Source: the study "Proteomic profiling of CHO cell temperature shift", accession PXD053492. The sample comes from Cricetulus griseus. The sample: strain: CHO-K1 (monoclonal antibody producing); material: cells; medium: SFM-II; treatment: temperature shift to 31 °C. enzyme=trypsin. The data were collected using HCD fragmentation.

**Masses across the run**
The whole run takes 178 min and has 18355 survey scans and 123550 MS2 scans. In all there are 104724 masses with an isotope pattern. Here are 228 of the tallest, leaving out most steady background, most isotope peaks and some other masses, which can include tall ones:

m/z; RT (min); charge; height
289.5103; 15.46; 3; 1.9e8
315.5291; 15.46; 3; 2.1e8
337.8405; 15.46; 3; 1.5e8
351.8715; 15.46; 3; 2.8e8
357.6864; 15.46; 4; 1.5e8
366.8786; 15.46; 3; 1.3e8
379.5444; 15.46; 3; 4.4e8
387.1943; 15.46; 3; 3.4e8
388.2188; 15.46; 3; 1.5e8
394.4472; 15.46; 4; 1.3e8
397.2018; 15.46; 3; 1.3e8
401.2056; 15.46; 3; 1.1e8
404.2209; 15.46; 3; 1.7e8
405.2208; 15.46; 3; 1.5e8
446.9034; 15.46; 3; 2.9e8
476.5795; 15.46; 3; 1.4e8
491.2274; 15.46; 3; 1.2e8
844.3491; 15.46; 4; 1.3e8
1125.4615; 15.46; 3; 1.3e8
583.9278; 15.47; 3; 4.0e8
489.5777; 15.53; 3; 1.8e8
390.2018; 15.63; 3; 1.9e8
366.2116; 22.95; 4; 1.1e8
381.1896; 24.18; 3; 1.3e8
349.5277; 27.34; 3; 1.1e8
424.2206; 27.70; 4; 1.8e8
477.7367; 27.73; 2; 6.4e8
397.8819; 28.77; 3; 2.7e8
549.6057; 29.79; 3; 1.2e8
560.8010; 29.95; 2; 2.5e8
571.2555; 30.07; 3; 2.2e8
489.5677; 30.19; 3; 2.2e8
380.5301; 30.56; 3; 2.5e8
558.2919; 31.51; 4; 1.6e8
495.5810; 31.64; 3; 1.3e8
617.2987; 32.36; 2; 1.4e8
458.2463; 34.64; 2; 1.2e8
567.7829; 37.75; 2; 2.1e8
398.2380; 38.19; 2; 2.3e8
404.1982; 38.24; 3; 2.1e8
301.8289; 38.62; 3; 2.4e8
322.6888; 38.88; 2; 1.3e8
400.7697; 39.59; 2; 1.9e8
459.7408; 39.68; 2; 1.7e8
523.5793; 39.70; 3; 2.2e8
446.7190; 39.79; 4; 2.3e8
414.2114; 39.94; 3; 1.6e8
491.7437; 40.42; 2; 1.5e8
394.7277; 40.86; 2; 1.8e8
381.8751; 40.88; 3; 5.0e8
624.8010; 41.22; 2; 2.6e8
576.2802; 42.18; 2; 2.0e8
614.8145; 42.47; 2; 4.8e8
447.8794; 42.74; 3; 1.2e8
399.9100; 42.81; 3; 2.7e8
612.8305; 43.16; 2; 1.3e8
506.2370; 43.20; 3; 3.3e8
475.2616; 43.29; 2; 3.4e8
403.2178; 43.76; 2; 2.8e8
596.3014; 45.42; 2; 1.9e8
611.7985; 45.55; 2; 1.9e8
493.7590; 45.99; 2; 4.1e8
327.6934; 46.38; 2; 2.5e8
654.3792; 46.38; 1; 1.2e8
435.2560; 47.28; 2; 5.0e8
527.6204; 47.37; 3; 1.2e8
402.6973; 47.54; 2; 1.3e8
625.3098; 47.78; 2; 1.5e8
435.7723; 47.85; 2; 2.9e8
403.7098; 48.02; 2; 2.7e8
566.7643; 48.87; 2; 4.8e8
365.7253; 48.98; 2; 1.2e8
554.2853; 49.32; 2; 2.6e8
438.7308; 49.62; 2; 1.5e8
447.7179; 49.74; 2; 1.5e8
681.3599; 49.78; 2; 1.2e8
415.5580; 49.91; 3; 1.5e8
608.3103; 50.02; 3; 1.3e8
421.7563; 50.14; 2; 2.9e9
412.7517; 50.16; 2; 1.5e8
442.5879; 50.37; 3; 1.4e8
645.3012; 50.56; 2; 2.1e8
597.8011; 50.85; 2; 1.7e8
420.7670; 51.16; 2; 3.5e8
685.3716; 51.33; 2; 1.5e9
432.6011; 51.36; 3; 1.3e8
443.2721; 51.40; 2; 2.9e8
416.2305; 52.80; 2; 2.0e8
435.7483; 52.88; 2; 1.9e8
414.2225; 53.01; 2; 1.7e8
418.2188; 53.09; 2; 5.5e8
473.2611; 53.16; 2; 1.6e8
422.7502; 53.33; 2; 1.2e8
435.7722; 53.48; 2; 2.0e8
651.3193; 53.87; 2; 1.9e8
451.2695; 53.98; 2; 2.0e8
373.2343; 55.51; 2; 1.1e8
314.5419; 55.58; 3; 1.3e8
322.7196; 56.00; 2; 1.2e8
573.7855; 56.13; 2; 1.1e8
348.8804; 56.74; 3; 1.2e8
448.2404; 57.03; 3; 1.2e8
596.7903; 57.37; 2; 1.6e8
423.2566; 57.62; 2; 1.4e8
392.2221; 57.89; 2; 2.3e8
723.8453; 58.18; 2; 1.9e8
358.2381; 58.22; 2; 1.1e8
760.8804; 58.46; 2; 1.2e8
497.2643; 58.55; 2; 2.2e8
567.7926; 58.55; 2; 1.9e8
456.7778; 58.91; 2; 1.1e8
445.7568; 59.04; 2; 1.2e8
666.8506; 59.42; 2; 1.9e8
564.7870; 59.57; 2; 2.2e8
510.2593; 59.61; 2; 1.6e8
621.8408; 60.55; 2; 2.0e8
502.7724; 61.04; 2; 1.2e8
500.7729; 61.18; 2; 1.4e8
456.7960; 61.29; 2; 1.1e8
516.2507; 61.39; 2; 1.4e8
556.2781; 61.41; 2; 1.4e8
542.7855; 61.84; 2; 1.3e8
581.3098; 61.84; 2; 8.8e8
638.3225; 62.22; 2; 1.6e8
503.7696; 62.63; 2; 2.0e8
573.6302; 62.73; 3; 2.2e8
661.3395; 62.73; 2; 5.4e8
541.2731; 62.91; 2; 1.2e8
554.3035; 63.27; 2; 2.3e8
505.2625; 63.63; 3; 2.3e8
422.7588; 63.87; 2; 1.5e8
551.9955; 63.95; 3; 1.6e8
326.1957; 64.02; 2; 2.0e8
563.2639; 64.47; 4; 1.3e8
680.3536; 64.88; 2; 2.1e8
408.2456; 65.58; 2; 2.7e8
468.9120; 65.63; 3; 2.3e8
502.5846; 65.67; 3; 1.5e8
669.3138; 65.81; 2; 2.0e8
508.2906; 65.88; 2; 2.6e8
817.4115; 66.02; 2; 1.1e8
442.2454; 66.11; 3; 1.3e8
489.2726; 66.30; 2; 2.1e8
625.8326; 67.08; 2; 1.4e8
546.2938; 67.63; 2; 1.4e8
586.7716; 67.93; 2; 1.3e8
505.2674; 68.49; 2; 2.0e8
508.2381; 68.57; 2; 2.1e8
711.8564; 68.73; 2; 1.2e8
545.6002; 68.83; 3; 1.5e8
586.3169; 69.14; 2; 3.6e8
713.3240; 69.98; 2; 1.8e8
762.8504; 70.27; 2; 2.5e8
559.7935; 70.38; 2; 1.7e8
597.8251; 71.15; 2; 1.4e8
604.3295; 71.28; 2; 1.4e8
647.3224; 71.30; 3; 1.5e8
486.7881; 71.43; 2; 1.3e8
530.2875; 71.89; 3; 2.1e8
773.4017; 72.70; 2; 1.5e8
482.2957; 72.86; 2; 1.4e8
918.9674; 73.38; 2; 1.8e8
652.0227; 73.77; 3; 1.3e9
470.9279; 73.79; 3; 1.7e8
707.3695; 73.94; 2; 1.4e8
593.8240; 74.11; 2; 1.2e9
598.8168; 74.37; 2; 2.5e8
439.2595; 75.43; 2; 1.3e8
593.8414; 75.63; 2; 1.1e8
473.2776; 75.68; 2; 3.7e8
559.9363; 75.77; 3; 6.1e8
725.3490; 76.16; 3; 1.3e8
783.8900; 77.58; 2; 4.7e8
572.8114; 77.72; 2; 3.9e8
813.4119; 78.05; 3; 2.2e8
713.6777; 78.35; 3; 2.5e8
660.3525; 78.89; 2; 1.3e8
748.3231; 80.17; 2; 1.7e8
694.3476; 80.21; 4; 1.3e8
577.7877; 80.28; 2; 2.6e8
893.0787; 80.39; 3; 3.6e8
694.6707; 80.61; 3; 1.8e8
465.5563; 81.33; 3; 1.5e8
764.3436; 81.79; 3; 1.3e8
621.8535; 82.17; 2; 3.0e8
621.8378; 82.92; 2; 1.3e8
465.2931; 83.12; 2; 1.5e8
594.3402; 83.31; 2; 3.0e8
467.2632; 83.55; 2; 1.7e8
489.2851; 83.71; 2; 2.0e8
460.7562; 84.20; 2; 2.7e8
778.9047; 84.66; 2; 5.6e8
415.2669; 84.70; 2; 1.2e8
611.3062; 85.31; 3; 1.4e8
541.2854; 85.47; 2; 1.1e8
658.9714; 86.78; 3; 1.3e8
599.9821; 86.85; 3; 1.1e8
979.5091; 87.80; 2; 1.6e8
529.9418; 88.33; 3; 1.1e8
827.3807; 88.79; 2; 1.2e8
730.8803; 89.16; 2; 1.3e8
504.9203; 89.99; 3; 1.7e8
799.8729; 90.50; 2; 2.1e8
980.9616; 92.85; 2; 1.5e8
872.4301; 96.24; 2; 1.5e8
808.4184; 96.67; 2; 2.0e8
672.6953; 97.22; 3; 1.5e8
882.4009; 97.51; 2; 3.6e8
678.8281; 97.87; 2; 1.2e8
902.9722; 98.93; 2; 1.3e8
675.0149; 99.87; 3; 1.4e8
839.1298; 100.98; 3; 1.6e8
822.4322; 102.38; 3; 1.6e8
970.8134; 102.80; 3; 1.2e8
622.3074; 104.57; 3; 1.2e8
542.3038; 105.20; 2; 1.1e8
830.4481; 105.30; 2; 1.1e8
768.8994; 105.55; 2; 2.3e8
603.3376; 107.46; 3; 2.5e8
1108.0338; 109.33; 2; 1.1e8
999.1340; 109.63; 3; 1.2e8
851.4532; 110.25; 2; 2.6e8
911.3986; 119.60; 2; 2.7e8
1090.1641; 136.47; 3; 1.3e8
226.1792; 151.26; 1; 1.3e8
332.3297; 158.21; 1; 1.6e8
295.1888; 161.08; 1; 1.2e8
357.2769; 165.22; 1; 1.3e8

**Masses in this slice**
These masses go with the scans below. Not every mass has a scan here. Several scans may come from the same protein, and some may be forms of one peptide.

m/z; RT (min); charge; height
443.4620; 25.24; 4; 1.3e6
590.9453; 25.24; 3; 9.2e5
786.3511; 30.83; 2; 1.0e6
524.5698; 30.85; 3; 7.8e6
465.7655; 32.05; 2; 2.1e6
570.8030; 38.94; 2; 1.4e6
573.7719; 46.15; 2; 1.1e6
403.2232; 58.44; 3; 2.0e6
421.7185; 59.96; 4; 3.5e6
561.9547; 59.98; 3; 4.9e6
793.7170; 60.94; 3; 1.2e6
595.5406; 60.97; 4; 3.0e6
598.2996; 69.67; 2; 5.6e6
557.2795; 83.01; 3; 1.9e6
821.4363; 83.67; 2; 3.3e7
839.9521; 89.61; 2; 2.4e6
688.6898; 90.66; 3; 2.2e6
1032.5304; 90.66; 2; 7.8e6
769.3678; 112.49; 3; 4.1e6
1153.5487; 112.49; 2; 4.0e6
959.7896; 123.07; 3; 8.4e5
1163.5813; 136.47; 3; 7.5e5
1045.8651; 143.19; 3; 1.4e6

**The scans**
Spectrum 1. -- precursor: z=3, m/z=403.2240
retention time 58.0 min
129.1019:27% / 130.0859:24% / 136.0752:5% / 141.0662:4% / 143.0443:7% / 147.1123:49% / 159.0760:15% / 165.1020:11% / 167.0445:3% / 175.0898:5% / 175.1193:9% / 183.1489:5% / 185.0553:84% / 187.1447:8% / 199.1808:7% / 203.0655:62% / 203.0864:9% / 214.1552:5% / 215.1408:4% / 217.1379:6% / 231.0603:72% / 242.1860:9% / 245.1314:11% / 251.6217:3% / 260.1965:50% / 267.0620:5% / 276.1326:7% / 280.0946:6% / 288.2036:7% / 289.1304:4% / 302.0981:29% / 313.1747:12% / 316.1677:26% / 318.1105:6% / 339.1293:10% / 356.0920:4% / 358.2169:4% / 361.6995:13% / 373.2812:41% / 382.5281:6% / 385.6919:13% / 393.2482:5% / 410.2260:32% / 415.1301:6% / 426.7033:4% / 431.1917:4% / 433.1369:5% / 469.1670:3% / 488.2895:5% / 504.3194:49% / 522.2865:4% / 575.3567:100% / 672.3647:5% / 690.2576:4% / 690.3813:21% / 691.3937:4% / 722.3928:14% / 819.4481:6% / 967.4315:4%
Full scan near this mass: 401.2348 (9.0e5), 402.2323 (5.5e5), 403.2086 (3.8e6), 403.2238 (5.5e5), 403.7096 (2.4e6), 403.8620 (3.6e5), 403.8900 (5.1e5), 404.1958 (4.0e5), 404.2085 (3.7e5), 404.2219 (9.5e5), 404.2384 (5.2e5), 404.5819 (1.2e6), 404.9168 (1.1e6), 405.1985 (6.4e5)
Call: FQIPPHAELR
Assignment confidence: very likely
Annotated peaks:
175.1193	y1
288.2036	y2
488.2895	y4
313.1747	y5²⁺
722.3928	y6
361.6995	y6²⁺
819.4481	y7
410.2260	y7²⁺
276.1326	b2
522.2865	y9-NH3²⁺
Probably co-isolated: DDAMLLK, charge 2, m/z 403.21; its peaks: y1 147.1123, b2 231.0603, y2 260.1965, b3 302.0981, y3 373.2812, b4 433.1369, y4 504.3194, y5 575.3567, y6 690.3813

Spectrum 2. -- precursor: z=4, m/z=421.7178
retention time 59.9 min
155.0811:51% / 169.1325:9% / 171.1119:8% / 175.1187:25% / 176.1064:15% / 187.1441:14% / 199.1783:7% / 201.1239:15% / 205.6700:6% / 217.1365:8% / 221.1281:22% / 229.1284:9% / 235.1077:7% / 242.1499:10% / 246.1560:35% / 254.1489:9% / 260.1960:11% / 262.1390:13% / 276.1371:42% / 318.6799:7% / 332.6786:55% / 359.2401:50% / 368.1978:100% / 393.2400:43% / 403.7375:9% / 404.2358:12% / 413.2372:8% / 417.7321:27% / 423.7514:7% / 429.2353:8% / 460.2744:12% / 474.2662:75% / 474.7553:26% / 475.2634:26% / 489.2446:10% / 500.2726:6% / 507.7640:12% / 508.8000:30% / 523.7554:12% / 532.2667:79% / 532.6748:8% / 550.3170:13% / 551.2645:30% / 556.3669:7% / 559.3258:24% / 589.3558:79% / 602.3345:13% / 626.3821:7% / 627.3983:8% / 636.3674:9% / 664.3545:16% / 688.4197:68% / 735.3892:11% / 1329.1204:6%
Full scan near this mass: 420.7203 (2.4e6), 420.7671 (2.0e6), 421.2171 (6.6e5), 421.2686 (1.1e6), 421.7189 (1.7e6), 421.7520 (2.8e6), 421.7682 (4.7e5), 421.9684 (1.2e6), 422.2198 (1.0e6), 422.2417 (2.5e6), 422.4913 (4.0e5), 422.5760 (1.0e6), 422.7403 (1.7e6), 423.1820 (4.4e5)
Call: RGEAHLAVNDFDLAR
Assignment confidence: near certain
Annotated peaks:
175.1187	y1
246.1560	y2
359.2401	y3
474.2662	y4
551.2645	b5
276.1371	b5²⁺
664.3545	b6
332.6786	b6²⁺
735.3892	b7
368.1978	b7²⁺
417.7321	b8²⁺
474.7553	b9²⁺
532.2667	b10²⁺
229.1284	y2-NH3
523.7554	b10-NH3²⁺
171.1119	int(AV)

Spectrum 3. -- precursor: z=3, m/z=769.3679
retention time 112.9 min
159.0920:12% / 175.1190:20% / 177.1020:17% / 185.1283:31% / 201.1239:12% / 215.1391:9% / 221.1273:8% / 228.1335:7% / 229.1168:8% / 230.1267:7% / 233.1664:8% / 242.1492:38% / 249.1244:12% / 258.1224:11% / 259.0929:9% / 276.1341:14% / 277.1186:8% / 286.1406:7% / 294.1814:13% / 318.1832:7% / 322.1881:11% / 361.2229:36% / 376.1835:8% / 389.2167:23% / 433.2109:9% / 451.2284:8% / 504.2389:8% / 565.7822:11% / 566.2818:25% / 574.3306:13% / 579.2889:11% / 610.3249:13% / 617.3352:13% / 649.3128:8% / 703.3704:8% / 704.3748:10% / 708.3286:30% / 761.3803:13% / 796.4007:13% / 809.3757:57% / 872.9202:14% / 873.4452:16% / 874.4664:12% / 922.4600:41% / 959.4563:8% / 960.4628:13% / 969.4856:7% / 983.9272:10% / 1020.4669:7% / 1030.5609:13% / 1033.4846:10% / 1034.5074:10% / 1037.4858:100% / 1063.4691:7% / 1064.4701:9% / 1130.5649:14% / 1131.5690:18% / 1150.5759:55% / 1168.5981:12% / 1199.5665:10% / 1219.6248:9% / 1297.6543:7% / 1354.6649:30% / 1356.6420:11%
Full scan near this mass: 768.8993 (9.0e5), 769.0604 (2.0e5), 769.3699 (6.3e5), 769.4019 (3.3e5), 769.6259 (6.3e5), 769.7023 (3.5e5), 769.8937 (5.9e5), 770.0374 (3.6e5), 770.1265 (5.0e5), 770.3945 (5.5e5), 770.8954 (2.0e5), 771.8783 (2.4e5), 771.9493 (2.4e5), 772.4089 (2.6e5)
Call: FEVGEGESLDLPC[+57.0215]GLESAIQR
Assignment confidence: very likely
Annotated peaks:
175.1190	y1
574.3306	y5
703.3704	y6
1130.5649	y10
565.7822	y10²⁺
872.9202	y16²⁺
277.1186	b2
376.1835	b3
433.2109	b4
1063.4691	b10
249.1244	a2
1064.4701	b10 13C
1131.5690	y10 13C

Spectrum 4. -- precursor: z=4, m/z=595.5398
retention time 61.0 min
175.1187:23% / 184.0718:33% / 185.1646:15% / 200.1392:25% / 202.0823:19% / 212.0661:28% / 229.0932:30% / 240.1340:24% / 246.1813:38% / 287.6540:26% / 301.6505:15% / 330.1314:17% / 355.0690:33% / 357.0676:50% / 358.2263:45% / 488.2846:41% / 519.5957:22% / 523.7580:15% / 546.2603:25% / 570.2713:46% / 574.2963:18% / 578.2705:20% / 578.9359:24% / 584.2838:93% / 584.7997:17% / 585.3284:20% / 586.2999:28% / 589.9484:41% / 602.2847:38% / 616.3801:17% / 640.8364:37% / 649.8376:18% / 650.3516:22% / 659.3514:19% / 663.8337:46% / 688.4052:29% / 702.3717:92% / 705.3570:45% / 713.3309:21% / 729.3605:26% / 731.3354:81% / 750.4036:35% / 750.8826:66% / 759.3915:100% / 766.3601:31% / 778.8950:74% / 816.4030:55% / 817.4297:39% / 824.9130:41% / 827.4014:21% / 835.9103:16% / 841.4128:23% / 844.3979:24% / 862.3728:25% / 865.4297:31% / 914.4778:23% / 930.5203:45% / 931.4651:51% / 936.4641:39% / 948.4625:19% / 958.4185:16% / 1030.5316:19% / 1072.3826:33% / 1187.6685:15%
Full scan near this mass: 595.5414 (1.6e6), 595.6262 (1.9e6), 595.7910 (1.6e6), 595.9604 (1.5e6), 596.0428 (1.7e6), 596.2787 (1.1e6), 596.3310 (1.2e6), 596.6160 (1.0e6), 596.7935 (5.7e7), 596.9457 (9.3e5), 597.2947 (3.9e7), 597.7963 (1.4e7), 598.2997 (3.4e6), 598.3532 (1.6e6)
Call: AKESWEMNSEEKLEQSNIVK
Assignment confidence: near certain
Annotated peaks:
246.1813	y2
688.4052	y6
817.4297	y7
930.5203	y8
1187.6685	y10
702.3717	y12²⁺
759.3915	y13²⁺
824.9130	y14²⁺
200.1392	b2
602.2847	b5
301.6505	b5²⁺
731.3354	b6
862.3728	b7
585.3284	y10-H2O²⁺
650.3516	y11-NH3²⁺
750.8826	y13-NH3²⁺
816.4030	y14-NH3²⁺
584.2838	b5-H2O
713.3309	b6-H2O
958.4185	b8-H2O
574.2963	a5
184.0718	int(NS-H2O)
202.0823	int(NS)

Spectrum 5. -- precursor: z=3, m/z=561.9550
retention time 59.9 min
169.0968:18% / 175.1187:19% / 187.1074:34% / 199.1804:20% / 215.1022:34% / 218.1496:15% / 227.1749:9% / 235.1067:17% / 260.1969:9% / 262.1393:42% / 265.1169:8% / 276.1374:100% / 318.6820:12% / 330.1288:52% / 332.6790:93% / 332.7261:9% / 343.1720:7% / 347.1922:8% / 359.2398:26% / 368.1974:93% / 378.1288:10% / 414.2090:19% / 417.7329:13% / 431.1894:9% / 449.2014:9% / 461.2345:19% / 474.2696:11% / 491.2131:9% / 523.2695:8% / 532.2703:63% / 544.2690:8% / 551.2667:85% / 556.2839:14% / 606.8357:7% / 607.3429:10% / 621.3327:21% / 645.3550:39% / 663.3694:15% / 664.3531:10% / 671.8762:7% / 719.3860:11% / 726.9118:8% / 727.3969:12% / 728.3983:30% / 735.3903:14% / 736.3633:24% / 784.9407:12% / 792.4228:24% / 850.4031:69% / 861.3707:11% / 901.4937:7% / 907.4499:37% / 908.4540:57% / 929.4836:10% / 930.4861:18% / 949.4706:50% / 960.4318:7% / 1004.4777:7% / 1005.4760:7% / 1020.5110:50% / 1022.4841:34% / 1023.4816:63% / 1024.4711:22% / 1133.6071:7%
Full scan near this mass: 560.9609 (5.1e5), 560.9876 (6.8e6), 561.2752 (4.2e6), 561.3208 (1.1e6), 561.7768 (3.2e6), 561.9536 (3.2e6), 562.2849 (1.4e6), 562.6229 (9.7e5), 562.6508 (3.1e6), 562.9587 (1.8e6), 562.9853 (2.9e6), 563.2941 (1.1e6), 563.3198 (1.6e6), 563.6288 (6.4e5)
The same neutral mass as scan 2, at another charge and at about the same time. The peaks in common include that scan's b6²⁺, b7, b7²⁺, b8²⁺, b10²⁺, y1, y3 and y4.
Call: RGEAHLAVNDFDLAR
Assignment confidence: near certain
Annotated peaks:
175.1187	y1
359.2398	y3
474.2696	y4
621.3327	y5
736.3633	y6
850.4031	y7
949.4706	y8
1020.5110	y9
1133.6071	y10
343.1720	b3
414.2090	b4
551.2667	b5
276.1374	b5²⁺
664.3531	b6
332.6790	b6²⁺
735.3903	b7
368.1974	b7²⁺
417.7329	b8²⁺
532.2703	b10²⁺
930.4861	b9-H2O
523.2695	a5
556.2839	precursor-NH3³⁺
378.1288	int(DFD)
491.2131	int(DFDL)

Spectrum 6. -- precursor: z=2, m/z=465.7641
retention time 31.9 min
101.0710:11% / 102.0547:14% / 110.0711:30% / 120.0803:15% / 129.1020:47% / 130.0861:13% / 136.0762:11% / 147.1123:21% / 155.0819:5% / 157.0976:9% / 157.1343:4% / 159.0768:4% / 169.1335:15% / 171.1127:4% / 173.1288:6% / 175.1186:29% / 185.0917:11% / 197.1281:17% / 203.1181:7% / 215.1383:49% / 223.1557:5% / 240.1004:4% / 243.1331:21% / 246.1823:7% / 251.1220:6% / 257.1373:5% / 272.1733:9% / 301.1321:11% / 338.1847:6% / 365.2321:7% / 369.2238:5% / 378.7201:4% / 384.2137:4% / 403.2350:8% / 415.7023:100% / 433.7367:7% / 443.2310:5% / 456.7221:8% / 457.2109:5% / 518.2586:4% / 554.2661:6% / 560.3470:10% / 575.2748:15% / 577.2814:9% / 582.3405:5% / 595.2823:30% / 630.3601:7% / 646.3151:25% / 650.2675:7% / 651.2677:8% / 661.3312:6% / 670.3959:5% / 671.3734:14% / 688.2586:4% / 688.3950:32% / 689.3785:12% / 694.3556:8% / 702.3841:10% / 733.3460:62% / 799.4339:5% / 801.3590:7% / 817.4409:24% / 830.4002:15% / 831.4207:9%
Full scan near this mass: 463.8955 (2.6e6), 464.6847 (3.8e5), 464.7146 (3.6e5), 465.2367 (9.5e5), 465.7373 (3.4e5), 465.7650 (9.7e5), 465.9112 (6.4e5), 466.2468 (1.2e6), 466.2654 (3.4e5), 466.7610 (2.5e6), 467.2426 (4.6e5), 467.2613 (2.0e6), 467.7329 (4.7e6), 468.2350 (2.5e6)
Against scan 4, this peptide measures about 1448.62 Da lighter. Recurring here: that scan's y2, y6 and y7.
Call: LEQSNIVK
Assignment confidence: near certain
Annotated peaks:
147.1123	y1
246.1823	y2
560.3470	y5
688.3950	y6
817.4409	y7
243.1331	b2
129.1020	y1-H2O
130.0861	y1-NH3
670.3959	y6-H2O
671.3734	y6-NH3
799.4339	y7-H2O
215.1383	a2
101.0710	Imm-Q
102.0547	Imm-E
Probably co-isolated: VPSAGDVER, charge 2, m/z 465.24; its peaks: y1 175.1186, b2 197.1281, y4 518.2586, y5 575.2748, y6 646.3151, y7 733.3460, y8 830.4002

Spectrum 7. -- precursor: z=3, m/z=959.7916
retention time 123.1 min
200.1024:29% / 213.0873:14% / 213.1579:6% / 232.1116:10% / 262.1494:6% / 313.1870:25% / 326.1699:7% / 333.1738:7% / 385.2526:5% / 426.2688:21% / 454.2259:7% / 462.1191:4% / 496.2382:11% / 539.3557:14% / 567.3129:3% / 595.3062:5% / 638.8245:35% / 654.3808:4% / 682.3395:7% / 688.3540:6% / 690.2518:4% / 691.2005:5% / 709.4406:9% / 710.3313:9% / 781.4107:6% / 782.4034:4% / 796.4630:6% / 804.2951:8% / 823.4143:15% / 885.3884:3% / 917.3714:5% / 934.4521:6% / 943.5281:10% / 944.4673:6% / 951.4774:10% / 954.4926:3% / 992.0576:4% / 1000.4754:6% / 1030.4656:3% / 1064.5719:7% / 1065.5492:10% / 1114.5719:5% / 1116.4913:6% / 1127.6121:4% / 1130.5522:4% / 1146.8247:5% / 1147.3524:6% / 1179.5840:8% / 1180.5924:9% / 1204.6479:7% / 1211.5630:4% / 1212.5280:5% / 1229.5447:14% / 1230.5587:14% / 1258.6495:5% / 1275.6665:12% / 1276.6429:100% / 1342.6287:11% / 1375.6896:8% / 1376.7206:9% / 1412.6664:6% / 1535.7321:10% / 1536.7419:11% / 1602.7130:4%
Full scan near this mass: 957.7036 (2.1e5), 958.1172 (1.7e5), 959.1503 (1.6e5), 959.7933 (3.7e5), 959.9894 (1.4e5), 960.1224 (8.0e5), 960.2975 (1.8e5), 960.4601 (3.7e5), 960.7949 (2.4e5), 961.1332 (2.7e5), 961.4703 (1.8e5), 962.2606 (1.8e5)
Call: AQILLDC[+57.0215]GEDNIC[+57.0215]VPDLQLDVYGEK
Assignment confidence: near certain
Annotated peaks:
333.1738	y3
496.2382	y4
595.3062	y5
710.3313	y6
823.4143	y7
951.4774	y8
1064.5719	y9
1179.5840	y10
1276.6429	y11
638.8245	y11²⁺
1375.6896	y12
688.3540	y12²⁺
1535.7321	y13
200.1024	b2
313.1870	b3
426.2688	b4
539.3557	b5
654.3808	b6
1000.4754	b9
1229.5447	b11
1342.6287	b12
934.4521	y8-NH3
1212.5280	b11-NH3
213.0873	int(PD)
326.1699	int(PDL)
454.2259	int(PDLQ)
567.3129	int(PDLQL)
682.3395	int(PDLQLD)
1180.5924	y10 13C
1230.5587	b11 13C
1536.7419	y13 13C
Probably co-isolated: ATENDIANFFSPLNPIR, charge 2, m/z 959.98; its peaks: y3 385.2526, y7 796.4630, y8 943.5281, y10 1204.6479

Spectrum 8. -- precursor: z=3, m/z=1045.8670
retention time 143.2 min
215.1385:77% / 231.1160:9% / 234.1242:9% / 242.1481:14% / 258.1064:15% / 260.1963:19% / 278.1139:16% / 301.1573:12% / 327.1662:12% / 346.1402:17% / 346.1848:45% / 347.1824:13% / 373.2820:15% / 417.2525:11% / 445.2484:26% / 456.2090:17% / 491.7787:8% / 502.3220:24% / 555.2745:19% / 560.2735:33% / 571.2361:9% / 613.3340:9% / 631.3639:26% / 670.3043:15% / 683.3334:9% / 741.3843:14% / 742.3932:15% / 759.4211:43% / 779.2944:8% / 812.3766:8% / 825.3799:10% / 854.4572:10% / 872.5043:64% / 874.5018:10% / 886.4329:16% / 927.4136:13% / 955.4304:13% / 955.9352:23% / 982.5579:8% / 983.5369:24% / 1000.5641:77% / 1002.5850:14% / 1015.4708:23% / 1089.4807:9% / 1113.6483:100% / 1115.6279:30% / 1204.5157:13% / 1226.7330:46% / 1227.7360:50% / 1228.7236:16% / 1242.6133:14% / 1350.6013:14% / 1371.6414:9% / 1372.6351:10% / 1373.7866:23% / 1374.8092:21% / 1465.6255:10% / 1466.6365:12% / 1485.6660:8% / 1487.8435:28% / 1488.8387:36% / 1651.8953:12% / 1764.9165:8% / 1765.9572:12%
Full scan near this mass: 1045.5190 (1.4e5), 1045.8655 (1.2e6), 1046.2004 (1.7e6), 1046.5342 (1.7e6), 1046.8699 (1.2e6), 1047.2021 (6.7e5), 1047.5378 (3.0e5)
Call: TLMVDPTQEVQENYNFLLQLQEELLK
Assignment confidence: near certain
Annotated peaks:
260.1963	y2
373.2820	y3
502.3220	y4
631.3639	y5
759.4211	y6
872.5043	y7
1000.5641	y8
1113.6483	y9
1226.7330	y10
1487.8435	y12
215.1385	b2
445.2484	b4
560.2735	b5
886.4329	b8
1015.4708	b9
1371.6414	b12
742.3932	y6-NH3
982.5579	y8-H2O
983.5369	y8-NH3
491.7787	y8-H2O²⁺
417.2525	a4
231.1160	int(MV)
242.1481	int(LQ)
258.1064	int(QE)
278.1139	int(NY)
327.1662	int(PTQ)
346.1402	int(MVD)
456.2090	int(PTQE)
555.2745	int(PTQEV)
683.3334	int(PTQEVQ)
1227.7360	y10 13C
1372.6351	b12 13C
1488.8387	y12 13C

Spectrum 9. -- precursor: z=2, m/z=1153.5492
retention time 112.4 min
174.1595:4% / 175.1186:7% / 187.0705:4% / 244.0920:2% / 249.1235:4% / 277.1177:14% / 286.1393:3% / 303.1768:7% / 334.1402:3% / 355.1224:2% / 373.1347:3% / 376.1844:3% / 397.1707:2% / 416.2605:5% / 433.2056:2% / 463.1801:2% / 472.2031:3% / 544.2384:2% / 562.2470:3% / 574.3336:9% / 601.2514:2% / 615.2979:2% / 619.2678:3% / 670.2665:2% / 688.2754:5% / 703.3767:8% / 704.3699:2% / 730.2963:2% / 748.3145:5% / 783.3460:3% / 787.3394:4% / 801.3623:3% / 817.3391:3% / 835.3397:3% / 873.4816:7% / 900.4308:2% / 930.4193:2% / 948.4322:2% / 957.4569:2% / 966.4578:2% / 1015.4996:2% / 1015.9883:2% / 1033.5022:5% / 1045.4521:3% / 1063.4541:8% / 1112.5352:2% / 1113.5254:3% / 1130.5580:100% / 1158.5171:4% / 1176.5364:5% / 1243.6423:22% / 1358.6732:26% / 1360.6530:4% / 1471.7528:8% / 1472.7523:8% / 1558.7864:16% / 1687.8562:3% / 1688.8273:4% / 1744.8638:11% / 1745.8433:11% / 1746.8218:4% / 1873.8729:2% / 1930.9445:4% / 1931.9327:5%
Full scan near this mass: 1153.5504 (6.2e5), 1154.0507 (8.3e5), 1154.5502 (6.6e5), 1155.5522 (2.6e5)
Same neutral mass as scan 3, in a different charge state and at about the same time. The peaks in common include that scan's b2, b3, b4, b10, y1, y5, y6 and y10.
Call: FEVGEGESLDLPC[+57.0215]GLESAIQR
Assignment confidence: near certain
Annotated peaks:
175.1186	y1
303.1768	y2
416.2605	y3
574.3336	y5
703.3767	y6
873.4816	y8
1033.5022	y9
1130.5580	y10
1243.6423	y11
1358.6732	y12
1471.7528	y13
1558.7864	y14
1687.8562	y15
1744.8638	y16
1873.8729	y17
1930.9445	y18
1015.4996	y19²⁺
277.1177	b2
376.1844	b3
433.2056	b4
562.2470	b5
619.2678	b6
748.3145	b7
835.3397	b8
948.4322	b9
1063.4541	b10
1176.5364	b11
1112.5352	y10-H2O
1113.5254	y10-NH3
957.4569	y18-NH3²⁺
544.2384	b5-H2O
601.2514	b6-H2O
730.2963	b7-H2O
817.3391	b8-H2O
930.4193	b9-H2O
1045.4521	b10-H2O
1158.5171	b11-H2O
249.1235	a2
187.0705	int(GE)
244.0920	int(GEG)
286.1393	int(EVG)
373.1347	int(GEGE)
1472.7523	y13 13C
1931.9327	y18 13C

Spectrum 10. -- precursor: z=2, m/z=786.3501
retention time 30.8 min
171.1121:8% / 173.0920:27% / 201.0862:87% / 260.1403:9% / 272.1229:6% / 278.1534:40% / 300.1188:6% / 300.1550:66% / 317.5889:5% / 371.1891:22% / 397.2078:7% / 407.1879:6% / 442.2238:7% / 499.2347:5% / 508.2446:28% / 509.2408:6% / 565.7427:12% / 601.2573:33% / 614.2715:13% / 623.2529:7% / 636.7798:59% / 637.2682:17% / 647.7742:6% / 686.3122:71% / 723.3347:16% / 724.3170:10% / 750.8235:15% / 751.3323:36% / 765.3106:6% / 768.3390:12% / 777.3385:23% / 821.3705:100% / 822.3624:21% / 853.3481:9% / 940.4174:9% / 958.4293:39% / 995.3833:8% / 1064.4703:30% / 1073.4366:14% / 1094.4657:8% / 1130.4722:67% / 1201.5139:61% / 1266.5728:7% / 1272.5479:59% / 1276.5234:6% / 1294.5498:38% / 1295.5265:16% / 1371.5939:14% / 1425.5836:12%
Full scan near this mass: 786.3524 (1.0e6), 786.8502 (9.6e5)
Call: AEVAAGDHPTDTEMK
Assignment confidence: near certain
Annotated peaks:
278.1534	y2
407.1879	y3
508.2446	y4
724.3170	y6
821.3705	y7
958.4293	y8
1073.4366	y9
1130.4722	y10
565.7427	y10²⁺
1201.5139	y11
601.2573	y11²⁺
1272.5479	y12
636.7798	y12²⁺
1371.5939	y13
686.3122	y13²⁺
750.8235	y14²⁺
201.0862	b2
300.1550	b3
371.1891	b4
442.2238	b5
614.2715	b7
751.3323	b8
1064.4703	b11
1294.5498	b13
647.7742	b13²⁺
1425.5836	b14
260.1403	y2-H2O
940.4174	y8-H2O
1276.5234	b13-H2O
173.0920	a2
723.3347	a8
777.3385	precursor-H2O²⁺
171.1121	int(VA)

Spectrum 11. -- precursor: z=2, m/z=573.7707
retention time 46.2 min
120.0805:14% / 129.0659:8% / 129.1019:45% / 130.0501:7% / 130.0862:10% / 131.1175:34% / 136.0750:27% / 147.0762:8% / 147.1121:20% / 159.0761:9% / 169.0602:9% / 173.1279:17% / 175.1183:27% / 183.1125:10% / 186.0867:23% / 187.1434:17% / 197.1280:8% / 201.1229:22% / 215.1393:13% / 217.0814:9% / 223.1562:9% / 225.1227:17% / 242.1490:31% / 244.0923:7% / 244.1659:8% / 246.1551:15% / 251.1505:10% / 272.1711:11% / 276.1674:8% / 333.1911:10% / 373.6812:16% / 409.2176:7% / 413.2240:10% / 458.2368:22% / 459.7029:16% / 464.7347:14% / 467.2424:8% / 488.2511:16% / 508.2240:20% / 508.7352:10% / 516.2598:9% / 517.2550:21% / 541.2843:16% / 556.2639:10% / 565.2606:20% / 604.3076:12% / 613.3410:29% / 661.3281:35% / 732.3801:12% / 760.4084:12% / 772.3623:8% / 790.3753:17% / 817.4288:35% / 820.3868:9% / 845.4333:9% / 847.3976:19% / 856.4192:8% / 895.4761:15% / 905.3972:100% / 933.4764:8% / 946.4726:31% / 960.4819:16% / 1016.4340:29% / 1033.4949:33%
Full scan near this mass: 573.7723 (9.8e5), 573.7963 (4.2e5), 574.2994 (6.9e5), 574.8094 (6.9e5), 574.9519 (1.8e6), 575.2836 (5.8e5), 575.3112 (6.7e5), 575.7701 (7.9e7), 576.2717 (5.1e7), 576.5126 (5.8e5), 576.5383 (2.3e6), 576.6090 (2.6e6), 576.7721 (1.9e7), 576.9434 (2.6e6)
Call: LQDEGPSSWK
Assignment confidence: near certain
Annotated peaks:
147.1121	y1
333.1911	y2
604.3076	y5
661.3281	y6
790.3753	y7
905.3972	y8
242.1490	b2
129.1019	y1-H2O
130.0862	y1-NH3
772.3623	y7-H2O
1016.4340	y9-NH3
508.2240	y9-H2O²⁺
225.1227	b2-NH3
565.2606	precursor-NH3²⁺
Probably co-isolated: LSEGFSIHTR, charge 2, m/z 573.80; its peaks: y1 175.1183, b2 201.1229, y2 276.1674, y3 413.2240, y5 613.3410, y6 760.4084, y7 817.4288, y8 946.4726

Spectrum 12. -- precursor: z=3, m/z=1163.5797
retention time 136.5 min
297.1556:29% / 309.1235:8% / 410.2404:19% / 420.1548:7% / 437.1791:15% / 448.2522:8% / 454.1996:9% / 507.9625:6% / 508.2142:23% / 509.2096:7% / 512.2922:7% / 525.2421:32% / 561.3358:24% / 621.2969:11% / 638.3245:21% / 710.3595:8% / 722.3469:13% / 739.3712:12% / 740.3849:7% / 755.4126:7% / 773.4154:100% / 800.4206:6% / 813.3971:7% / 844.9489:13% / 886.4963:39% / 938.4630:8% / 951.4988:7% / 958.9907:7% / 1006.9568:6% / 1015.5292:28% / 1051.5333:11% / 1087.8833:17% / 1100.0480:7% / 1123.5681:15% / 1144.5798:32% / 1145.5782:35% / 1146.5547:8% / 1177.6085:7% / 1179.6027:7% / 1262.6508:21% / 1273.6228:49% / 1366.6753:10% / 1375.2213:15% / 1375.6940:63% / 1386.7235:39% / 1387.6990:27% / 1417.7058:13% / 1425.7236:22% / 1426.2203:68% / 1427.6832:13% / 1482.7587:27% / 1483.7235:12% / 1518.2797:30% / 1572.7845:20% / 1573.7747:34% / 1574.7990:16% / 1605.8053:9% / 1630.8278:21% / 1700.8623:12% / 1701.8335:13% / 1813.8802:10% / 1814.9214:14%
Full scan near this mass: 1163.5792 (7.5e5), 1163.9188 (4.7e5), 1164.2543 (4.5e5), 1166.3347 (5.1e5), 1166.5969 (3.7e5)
Call: NNPQAITPEPFHQTVLQ[+0.9840]WLEEELPDLSVSR
Assignment confidence: very likely
Annotated peaks:
448.2522	y4
561.3358	y5
773.4154	y7
886.4963	y8
1015.5292	y9
1144.5798	y10
1273.6228	y11
1386.7235	y12
1572.7845	y13
1701.8335	y14
1814.9214	y15
1262.6508	y21²⁺
1375.6940	y23²⁺
1426.2203	y24²⁺
1482.7587	y25²⁺
1518.2797	y26²⁺
1630.8278	y28²⁺
454.1996	b4
525.2421	b5
638.3245	b6
739.3712	b7
958.9907	b17²⁺
755.4126	y7-H2O
1366.6753	y23-H2O²⁺
1417.7058	y24-NH3²⁺
1573.7747	y27-NH3²⁺
309.1235	b3-NH3
437.1791	b4-NH3
508.2142	b5-NH3
621.2969	b6-NH3
722.3469	b7-NH3
1100.0480	b19-NH3²⁺
1605.8053	b28-NH3²⁺
297.1556	int(PQA)
410.2404	int(PQAI)
710.3595	int(PFHQTV)
1145.5782	y10 13C

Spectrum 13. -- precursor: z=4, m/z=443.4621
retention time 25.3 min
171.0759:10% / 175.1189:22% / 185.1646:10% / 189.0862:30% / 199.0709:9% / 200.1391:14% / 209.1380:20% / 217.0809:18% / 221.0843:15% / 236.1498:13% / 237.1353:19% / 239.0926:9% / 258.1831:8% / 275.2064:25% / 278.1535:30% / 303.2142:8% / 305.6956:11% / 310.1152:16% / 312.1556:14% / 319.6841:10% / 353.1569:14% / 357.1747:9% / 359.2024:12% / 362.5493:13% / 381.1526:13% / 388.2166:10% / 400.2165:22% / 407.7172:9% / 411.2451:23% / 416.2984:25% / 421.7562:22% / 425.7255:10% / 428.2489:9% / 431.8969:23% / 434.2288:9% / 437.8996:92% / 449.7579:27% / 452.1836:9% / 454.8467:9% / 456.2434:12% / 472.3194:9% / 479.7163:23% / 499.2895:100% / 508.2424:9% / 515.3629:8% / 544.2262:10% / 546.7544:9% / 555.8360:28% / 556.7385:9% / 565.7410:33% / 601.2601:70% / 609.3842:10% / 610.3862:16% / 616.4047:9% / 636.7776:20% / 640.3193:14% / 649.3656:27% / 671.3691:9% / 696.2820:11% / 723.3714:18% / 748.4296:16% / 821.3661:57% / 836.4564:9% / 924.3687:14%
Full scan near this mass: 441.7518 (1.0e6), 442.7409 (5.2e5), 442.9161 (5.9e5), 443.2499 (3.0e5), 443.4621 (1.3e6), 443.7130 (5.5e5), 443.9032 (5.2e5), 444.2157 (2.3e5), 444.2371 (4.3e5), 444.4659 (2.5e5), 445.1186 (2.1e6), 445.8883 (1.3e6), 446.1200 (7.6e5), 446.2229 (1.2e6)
Relative to scan 10, the neutral mass is about 199.13 Da heavier. Shared peaks include scan 10's y2, y4, y7, y10²⁺, y11²⁺ and y12²⁺. Shifted by that mass: scan 10's b2 to 400.2165 (b4 here), b3 to 499.2895 (b5 here).
Call: AKAEVAAGDHPTDTEMK
Assignment confidence: near certain
Annotated peaks:
278.1535	y2
508.2424	y4
821.3661	y7
479.7163	y8²⁺
565.7410	y10²⁺
601.2601	y11²⁺
636.7776	y12²⁺
200.1391	b2
400.2165	b4
499.2895	b5
556.7385	y10-H2O²⁺
310.1152	int(GDH)
381.1526	int(AGDH)
428.2489	int(KAEV)
544.2262	int(PTDTE)

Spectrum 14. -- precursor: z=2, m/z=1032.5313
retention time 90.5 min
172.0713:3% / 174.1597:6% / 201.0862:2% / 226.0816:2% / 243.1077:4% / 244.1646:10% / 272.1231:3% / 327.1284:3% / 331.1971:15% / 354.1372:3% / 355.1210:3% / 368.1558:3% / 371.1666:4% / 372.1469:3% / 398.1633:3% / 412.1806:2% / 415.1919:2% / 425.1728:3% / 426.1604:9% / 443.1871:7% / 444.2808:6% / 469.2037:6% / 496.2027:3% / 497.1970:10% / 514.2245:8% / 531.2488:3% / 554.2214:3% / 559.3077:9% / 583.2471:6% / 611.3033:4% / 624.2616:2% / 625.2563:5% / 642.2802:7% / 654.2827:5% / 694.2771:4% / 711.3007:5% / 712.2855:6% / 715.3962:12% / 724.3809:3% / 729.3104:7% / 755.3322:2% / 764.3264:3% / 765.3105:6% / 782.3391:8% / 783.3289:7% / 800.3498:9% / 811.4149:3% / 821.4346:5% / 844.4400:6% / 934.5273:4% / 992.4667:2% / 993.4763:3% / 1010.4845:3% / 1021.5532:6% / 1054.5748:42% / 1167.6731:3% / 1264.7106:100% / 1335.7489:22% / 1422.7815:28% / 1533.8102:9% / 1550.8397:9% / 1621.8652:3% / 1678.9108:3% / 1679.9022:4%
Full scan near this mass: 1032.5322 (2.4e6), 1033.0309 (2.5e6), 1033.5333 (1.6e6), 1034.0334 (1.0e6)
Call: AAENGAQSAPLPLEGVDISPK
Assignment confidence: near certain
Annotated peaks:
244.1646	y2
331.1971	y3
444.2808	y4
559.3077	y5
715.3962	y7
844.4400	y8
1054.5748	y10
1264.7106	y12
1335.7489	y13
1422.7815	y14
1550.8397	y15
1621.8652	y16
1678.9108	y17
272.1231	b3
443.1871	b5
514.2245	b6
642.2802	b7
729.3104	b8
800.3498	b9
1010.4845	b11
1533.8102	y15-NH3
368.1558	b4-H2O
425.1728	b5-H2O
426.1604	b5-NH3
497.1970	b6-NH3
625.2563	b7-NH3
711.3007	b8-H2O
712.2855	b8-NH3
782.3391	b9-H2O
783.3289	b9-NH3
415.1919	a5
172.0713	int(NG)
201.0862	int(AE)
243.1077	int(NGA)
371.1666	int(NGAQ)
611.3033	int(PLEGVD)
1679.9022	y17 13C

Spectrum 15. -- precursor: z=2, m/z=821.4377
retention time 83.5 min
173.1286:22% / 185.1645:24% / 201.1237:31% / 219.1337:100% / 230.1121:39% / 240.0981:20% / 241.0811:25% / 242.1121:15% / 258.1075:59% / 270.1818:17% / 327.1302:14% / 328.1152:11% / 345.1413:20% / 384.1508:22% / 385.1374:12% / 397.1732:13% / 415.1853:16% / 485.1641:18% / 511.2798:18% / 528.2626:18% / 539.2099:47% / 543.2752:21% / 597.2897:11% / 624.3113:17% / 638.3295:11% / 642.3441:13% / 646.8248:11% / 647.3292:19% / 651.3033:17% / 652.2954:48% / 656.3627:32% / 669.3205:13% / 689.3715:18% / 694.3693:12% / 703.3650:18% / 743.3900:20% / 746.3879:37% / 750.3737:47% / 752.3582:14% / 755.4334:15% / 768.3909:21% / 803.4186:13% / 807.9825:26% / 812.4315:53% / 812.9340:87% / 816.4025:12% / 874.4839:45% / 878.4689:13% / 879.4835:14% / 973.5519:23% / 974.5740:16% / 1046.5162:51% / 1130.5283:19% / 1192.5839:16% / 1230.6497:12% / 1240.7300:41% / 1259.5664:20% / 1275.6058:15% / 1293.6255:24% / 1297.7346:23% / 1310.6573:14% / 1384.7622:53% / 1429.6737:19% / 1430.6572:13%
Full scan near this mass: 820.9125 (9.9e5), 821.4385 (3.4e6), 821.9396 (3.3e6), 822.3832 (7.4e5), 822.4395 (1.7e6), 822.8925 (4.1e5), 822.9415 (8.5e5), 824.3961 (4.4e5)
Call: no reliable match

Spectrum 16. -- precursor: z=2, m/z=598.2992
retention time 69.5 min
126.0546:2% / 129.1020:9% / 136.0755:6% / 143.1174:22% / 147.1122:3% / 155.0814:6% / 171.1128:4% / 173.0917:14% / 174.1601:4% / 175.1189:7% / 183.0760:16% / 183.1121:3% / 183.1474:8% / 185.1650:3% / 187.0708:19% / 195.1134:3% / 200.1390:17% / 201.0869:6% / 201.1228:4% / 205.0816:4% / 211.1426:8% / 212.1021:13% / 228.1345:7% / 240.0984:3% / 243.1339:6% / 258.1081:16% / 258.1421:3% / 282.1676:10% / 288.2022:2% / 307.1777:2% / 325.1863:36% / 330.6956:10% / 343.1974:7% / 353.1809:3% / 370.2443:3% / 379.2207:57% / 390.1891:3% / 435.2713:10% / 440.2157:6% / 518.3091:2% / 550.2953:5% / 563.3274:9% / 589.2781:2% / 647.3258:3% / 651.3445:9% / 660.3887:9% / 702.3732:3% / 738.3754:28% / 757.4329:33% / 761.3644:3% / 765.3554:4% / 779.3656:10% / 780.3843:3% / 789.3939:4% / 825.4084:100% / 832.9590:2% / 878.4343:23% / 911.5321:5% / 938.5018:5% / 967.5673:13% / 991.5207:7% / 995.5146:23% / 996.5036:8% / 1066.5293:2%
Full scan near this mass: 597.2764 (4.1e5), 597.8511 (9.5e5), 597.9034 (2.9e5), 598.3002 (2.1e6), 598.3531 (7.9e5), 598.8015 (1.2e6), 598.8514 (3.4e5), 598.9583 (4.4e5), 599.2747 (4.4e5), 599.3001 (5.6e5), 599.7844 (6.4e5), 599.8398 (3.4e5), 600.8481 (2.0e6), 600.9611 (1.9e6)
Call: EAGISSTDFIR
Assignment confidence: near certain
Annotated peaks:
175.1189	y1
288.2022	y2
435.2713	y3
550.2953	y4
651.3445	y5
738.3754	y6
825.4084	y7
938.5018	y8
995.5146	y9
201.0869	b2
258.1081	b3
183.0760	b2-H2O
240.0984	b3-H2O
353.1809	b4-H2O
440.2157	b5-H2O
173.0917	a2
258.1421	int(GIS)
Probably co-isolated: NLPLPPPPPPR, charge 2, m/z 597.85; its peaks: b2 228.1345, b3 325.1863, y5 563.3274, y7 757.4329, y9 967.5673

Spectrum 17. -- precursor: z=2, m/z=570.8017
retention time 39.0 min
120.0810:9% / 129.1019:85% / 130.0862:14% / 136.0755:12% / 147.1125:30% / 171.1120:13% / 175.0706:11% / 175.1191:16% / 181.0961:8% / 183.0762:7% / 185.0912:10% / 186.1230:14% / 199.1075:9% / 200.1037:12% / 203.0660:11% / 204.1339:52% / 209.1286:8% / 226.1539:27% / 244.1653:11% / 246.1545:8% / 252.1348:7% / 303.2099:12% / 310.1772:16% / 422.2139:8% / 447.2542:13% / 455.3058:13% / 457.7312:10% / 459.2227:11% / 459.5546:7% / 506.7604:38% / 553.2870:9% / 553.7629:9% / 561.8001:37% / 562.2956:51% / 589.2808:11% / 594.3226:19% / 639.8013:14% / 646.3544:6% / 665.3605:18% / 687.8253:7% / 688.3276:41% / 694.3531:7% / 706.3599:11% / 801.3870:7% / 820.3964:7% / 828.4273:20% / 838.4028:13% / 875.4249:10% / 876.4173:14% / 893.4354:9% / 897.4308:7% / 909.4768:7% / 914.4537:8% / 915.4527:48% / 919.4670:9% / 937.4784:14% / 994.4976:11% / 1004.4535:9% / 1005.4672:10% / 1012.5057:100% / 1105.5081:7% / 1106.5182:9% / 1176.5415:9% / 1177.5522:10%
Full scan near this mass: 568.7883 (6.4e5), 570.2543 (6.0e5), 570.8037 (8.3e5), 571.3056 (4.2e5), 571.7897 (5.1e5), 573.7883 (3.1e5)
Call: KPSYAFGSVGK
Assignment confidence: near certain
Annotated peaks:
147.1125	y1
204.1339	y2
447.2542	y5
594.3226	y6
665.3605	y7
828.4273	y8
915.4527	y9
1012.5057	y10
506.7604	y10²⁺
226.1539	b2
694.3531	b6
838.4028	b8
937.4784	b9
994.4976	b10
129.1019	y1-H2O
130.0862	y1-NH3
186.1230	y2-H2O
209.1286	b2-NH3
459.2227	b4-NH3
820.3964	b8-H2O
919.4670	b9-H2O
909.4768	a9
561.8001	precursor-H2O²⁺
562.2956	precursor-NH3²⁺
185.0912	int(PS)
120.0810	Imm-F
136.0755	Imm-Y

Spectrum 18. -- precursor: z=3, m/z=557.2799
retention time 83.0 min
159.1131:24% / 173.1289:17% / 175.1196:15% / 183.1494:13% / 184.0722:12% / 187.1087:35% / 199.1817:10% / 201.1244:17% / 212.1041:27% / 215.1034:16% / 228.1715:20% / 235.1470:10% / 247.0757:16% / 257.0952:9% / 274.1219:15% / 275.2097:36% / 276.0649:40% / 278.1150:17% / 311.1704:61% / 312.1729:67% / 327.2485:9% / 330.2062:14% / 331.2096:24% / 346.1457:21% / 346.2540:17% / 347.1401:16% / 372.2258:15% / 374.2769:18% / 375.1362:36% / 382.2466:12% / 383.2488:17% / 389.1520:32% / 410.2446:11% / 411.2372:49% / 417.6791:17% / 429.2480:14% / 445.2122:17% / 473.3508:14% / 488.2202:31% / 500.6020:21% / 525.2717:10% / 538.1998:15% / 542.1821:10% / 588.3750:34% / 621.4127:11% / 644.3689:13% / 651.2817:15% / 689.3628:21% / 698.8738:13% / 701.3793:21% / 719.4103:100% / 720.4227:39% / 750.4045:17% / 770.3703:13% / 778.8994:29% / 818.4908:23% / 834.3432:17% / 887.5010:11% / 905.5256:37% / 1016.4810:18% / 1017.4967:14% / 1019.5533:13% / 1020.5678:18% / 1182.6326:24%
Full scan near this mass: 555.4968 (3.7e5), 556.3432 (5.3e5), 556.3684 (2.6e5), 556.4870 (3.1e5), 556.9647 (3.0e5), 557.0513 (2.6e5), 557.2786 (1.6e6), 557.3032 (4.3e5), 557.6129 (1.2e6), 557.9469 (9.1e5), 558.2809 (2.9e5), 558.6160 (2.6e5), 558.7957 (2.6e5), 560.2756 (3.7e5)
Call: IC[+57.0215]DVYNSVMDVVKK
Assignment confidence: near certain
Annotated peaks:
275.2097	y2
374.2769	y3
473.3508	y4
588.3750	y5
719.4103	y6
818.4908	y7
905.5256	y8
1019.5533	y9
1182.6326	y10
698.8738	y12²⁺
274.1219	b2
389.1520	b3
488.2202	b4
651.2817	b5
887.5010	y8-H2O
770.3703	y13-NH3²⁺
834.3432	b7-H2O
346.1457	int(VMD)
375.1362	int(C[+57.0215]DV)
445.2122	int(VMDV)
538.1998	int(C[+57.0215]DVY)

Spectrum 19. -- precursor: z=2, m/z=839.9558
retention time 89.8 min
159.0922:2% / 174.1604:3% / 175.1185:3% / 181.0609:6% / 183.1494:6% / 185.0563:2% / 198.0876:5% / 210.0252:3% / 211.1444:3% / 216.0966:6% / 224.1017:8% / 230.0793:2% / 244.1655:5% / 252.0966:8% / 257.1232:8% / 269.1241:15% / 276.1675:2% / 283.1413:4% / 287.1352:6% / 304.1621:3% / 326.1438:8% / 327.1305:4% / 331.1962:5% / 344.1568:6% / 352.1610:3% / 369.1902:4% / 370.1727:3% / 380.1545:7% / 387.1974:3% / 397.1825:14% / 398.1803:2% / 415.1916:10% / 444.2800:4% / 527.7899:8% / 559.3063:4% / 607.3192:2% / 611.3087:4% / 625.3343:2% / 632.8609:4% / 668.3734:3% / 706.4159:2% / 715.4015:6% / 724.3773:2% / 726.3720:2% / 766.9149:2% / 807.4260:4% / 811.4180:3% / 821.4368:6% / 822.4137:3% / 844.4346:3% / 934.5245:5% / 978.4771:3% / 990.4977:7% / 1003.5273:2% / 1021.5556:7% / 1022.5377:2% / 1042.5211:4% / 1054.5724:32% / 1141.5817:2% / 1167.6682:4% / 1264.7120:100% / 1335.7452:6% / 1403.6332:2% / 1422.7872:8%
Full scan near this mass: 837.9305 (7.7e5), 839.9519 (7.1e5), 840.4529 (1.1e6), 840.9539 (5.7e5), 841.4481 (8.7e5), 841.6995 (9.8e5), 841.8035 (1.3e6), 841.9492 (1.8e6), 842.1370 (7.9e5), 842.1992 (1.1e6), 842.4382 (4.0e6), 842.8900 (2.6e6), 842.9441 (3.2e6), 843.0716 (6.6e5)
Against scan 14, this peptide measures about 385.15 Da lighter. Recurring here: scan 14's y4, y5, y7, y8, y10, y12, y13 and y14. Shifted by that mass: that scan's b7 to 257.1232 (b3 here), b8 to 344.1568 (b4 here), b9 to 415.1916 (b5 here), b11 to 625.3343 (b7 here).
Call: GAQSAPLPLEGVDISPK
Assignment confidence: near certain
Annotated peaks:
244.1655	y2
331.1962	y3
444.2800	y4
559.3063	y5
715.4015	y7
844.4346	y8
1054.5724	y10
527.7899	y10²⁺
1167.6682	y11
1264.7120	y12
632.8609	y12²⁺
1335.7452	y13
668.3734	y13²⁺
1422.7872	y14
257.1232	b3
344.1568	b4
415.1916	b5
625.3343	b7
766.9149	y15-H2O²⁺
326.1438	b4-H2O
327.1305	b4-NH3
397.1825	b5-H2O
607.3192	b7-H2O
1003.5273	b11-H2O
387.1974	a5
183.1494	int(PL-CO)
198.0876	int(QS-H2O)
211.1444	int(PL)
216.0966	int(QS)
269.1241	int(AQS-H2O)
287.1352	int(AQS)

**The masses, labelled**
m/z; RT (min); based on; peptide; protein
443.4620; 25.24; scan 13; AKAEVAAGDHPTDTEMK; Fkbp4
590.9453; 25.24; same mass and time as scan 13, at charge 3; AKAEVAAGDHPTDTEMK; Fkbp4
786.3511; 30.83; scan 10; AEVAAGDHPTDTEMK; Fkbp4
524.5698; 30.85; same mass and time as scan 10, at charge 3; AEVAAGDHPTDTEMK; Fkbp4
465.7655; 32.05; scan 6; LEQSNIVK; Fkbp4
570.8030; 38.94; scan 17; KPSYAFGSVGK; Fkbp4
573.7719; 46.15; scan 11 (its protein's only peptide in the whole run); LQDEGPSSWK; Slc33a1 (rests on one peptide)
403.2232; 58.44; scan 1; FQIPPHAELR; Fkbp4
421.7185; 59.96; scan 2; RGEAHLAVNDFDLAR; Fkbp4
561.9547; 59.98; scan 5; RGEAHLAVNDFDLAR; Fkbp4
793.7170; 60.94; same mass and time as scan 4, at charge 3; AKESWEMNSEEKLEQSNIVK; Fkbp4
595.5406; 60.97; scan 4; AKESWEMNSEEKLEQSNIVK; Fkbp4
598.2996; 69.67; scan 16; EAGISSTDFIR; Mars2
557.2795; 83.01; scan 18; IC[+57.0215]DVYNSVMDVVKK; Supt16h
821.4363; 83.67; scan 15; not assigned; -
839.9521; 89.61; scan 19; GAQSAPLPLEGVDISPK; Fkbp4
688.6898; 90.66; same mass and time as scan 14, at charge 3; AAENGAQSAPLPLEGVDISPK; Fkbp4
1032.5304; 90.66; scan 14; AAENGAQSAPLPLEGVDISPK; Fkbp4
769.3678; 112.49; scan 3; FEVGEGESLDLPC[+57.0215]GLESAIQR; Fkbp4
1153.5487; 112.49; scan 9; FEVGEGESLDLPC[+57.0215]GLESAIQR; Fkbp4
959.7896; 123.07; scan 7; AQILLDC[+57.0215]GEDNIC[+57.0215]VPDLQLDVYGEK; Itga5
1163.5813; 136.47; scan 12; NNPQAITPEPFHQTVLQ[+0.9840]WLEEELPDLSVSR; Mars2
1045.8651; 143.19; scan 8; TLMVDPTQEVQENYNFLLQLQEELLK; Supt16h

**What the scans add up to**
- Scans 1, 2, 3, 4, 5, 6, 9, 10, 13, 14, 17 and 19: 10 peptides of peptidylprolyl isomerase (Fkbp4, A0A9J7JZX2). These scans cover residues 8-28, 190-210, 222-232, 235-244, 255-274, 359-373 and 425-441 of its 458 residues.
- Scans 8 and 18: 2 peptides of FACT complex subunit (Supt16h, A0A8C2M120). These scans cover residues 289-314 and 322-335 of its 1047 residues.
- Scans 12 and 16: 2 peptides of Methionine--tRNA ligase, mitochondrial (Mars2, G3HL10). These scans cover residues 120-130 and 221-250 of its 586 residues.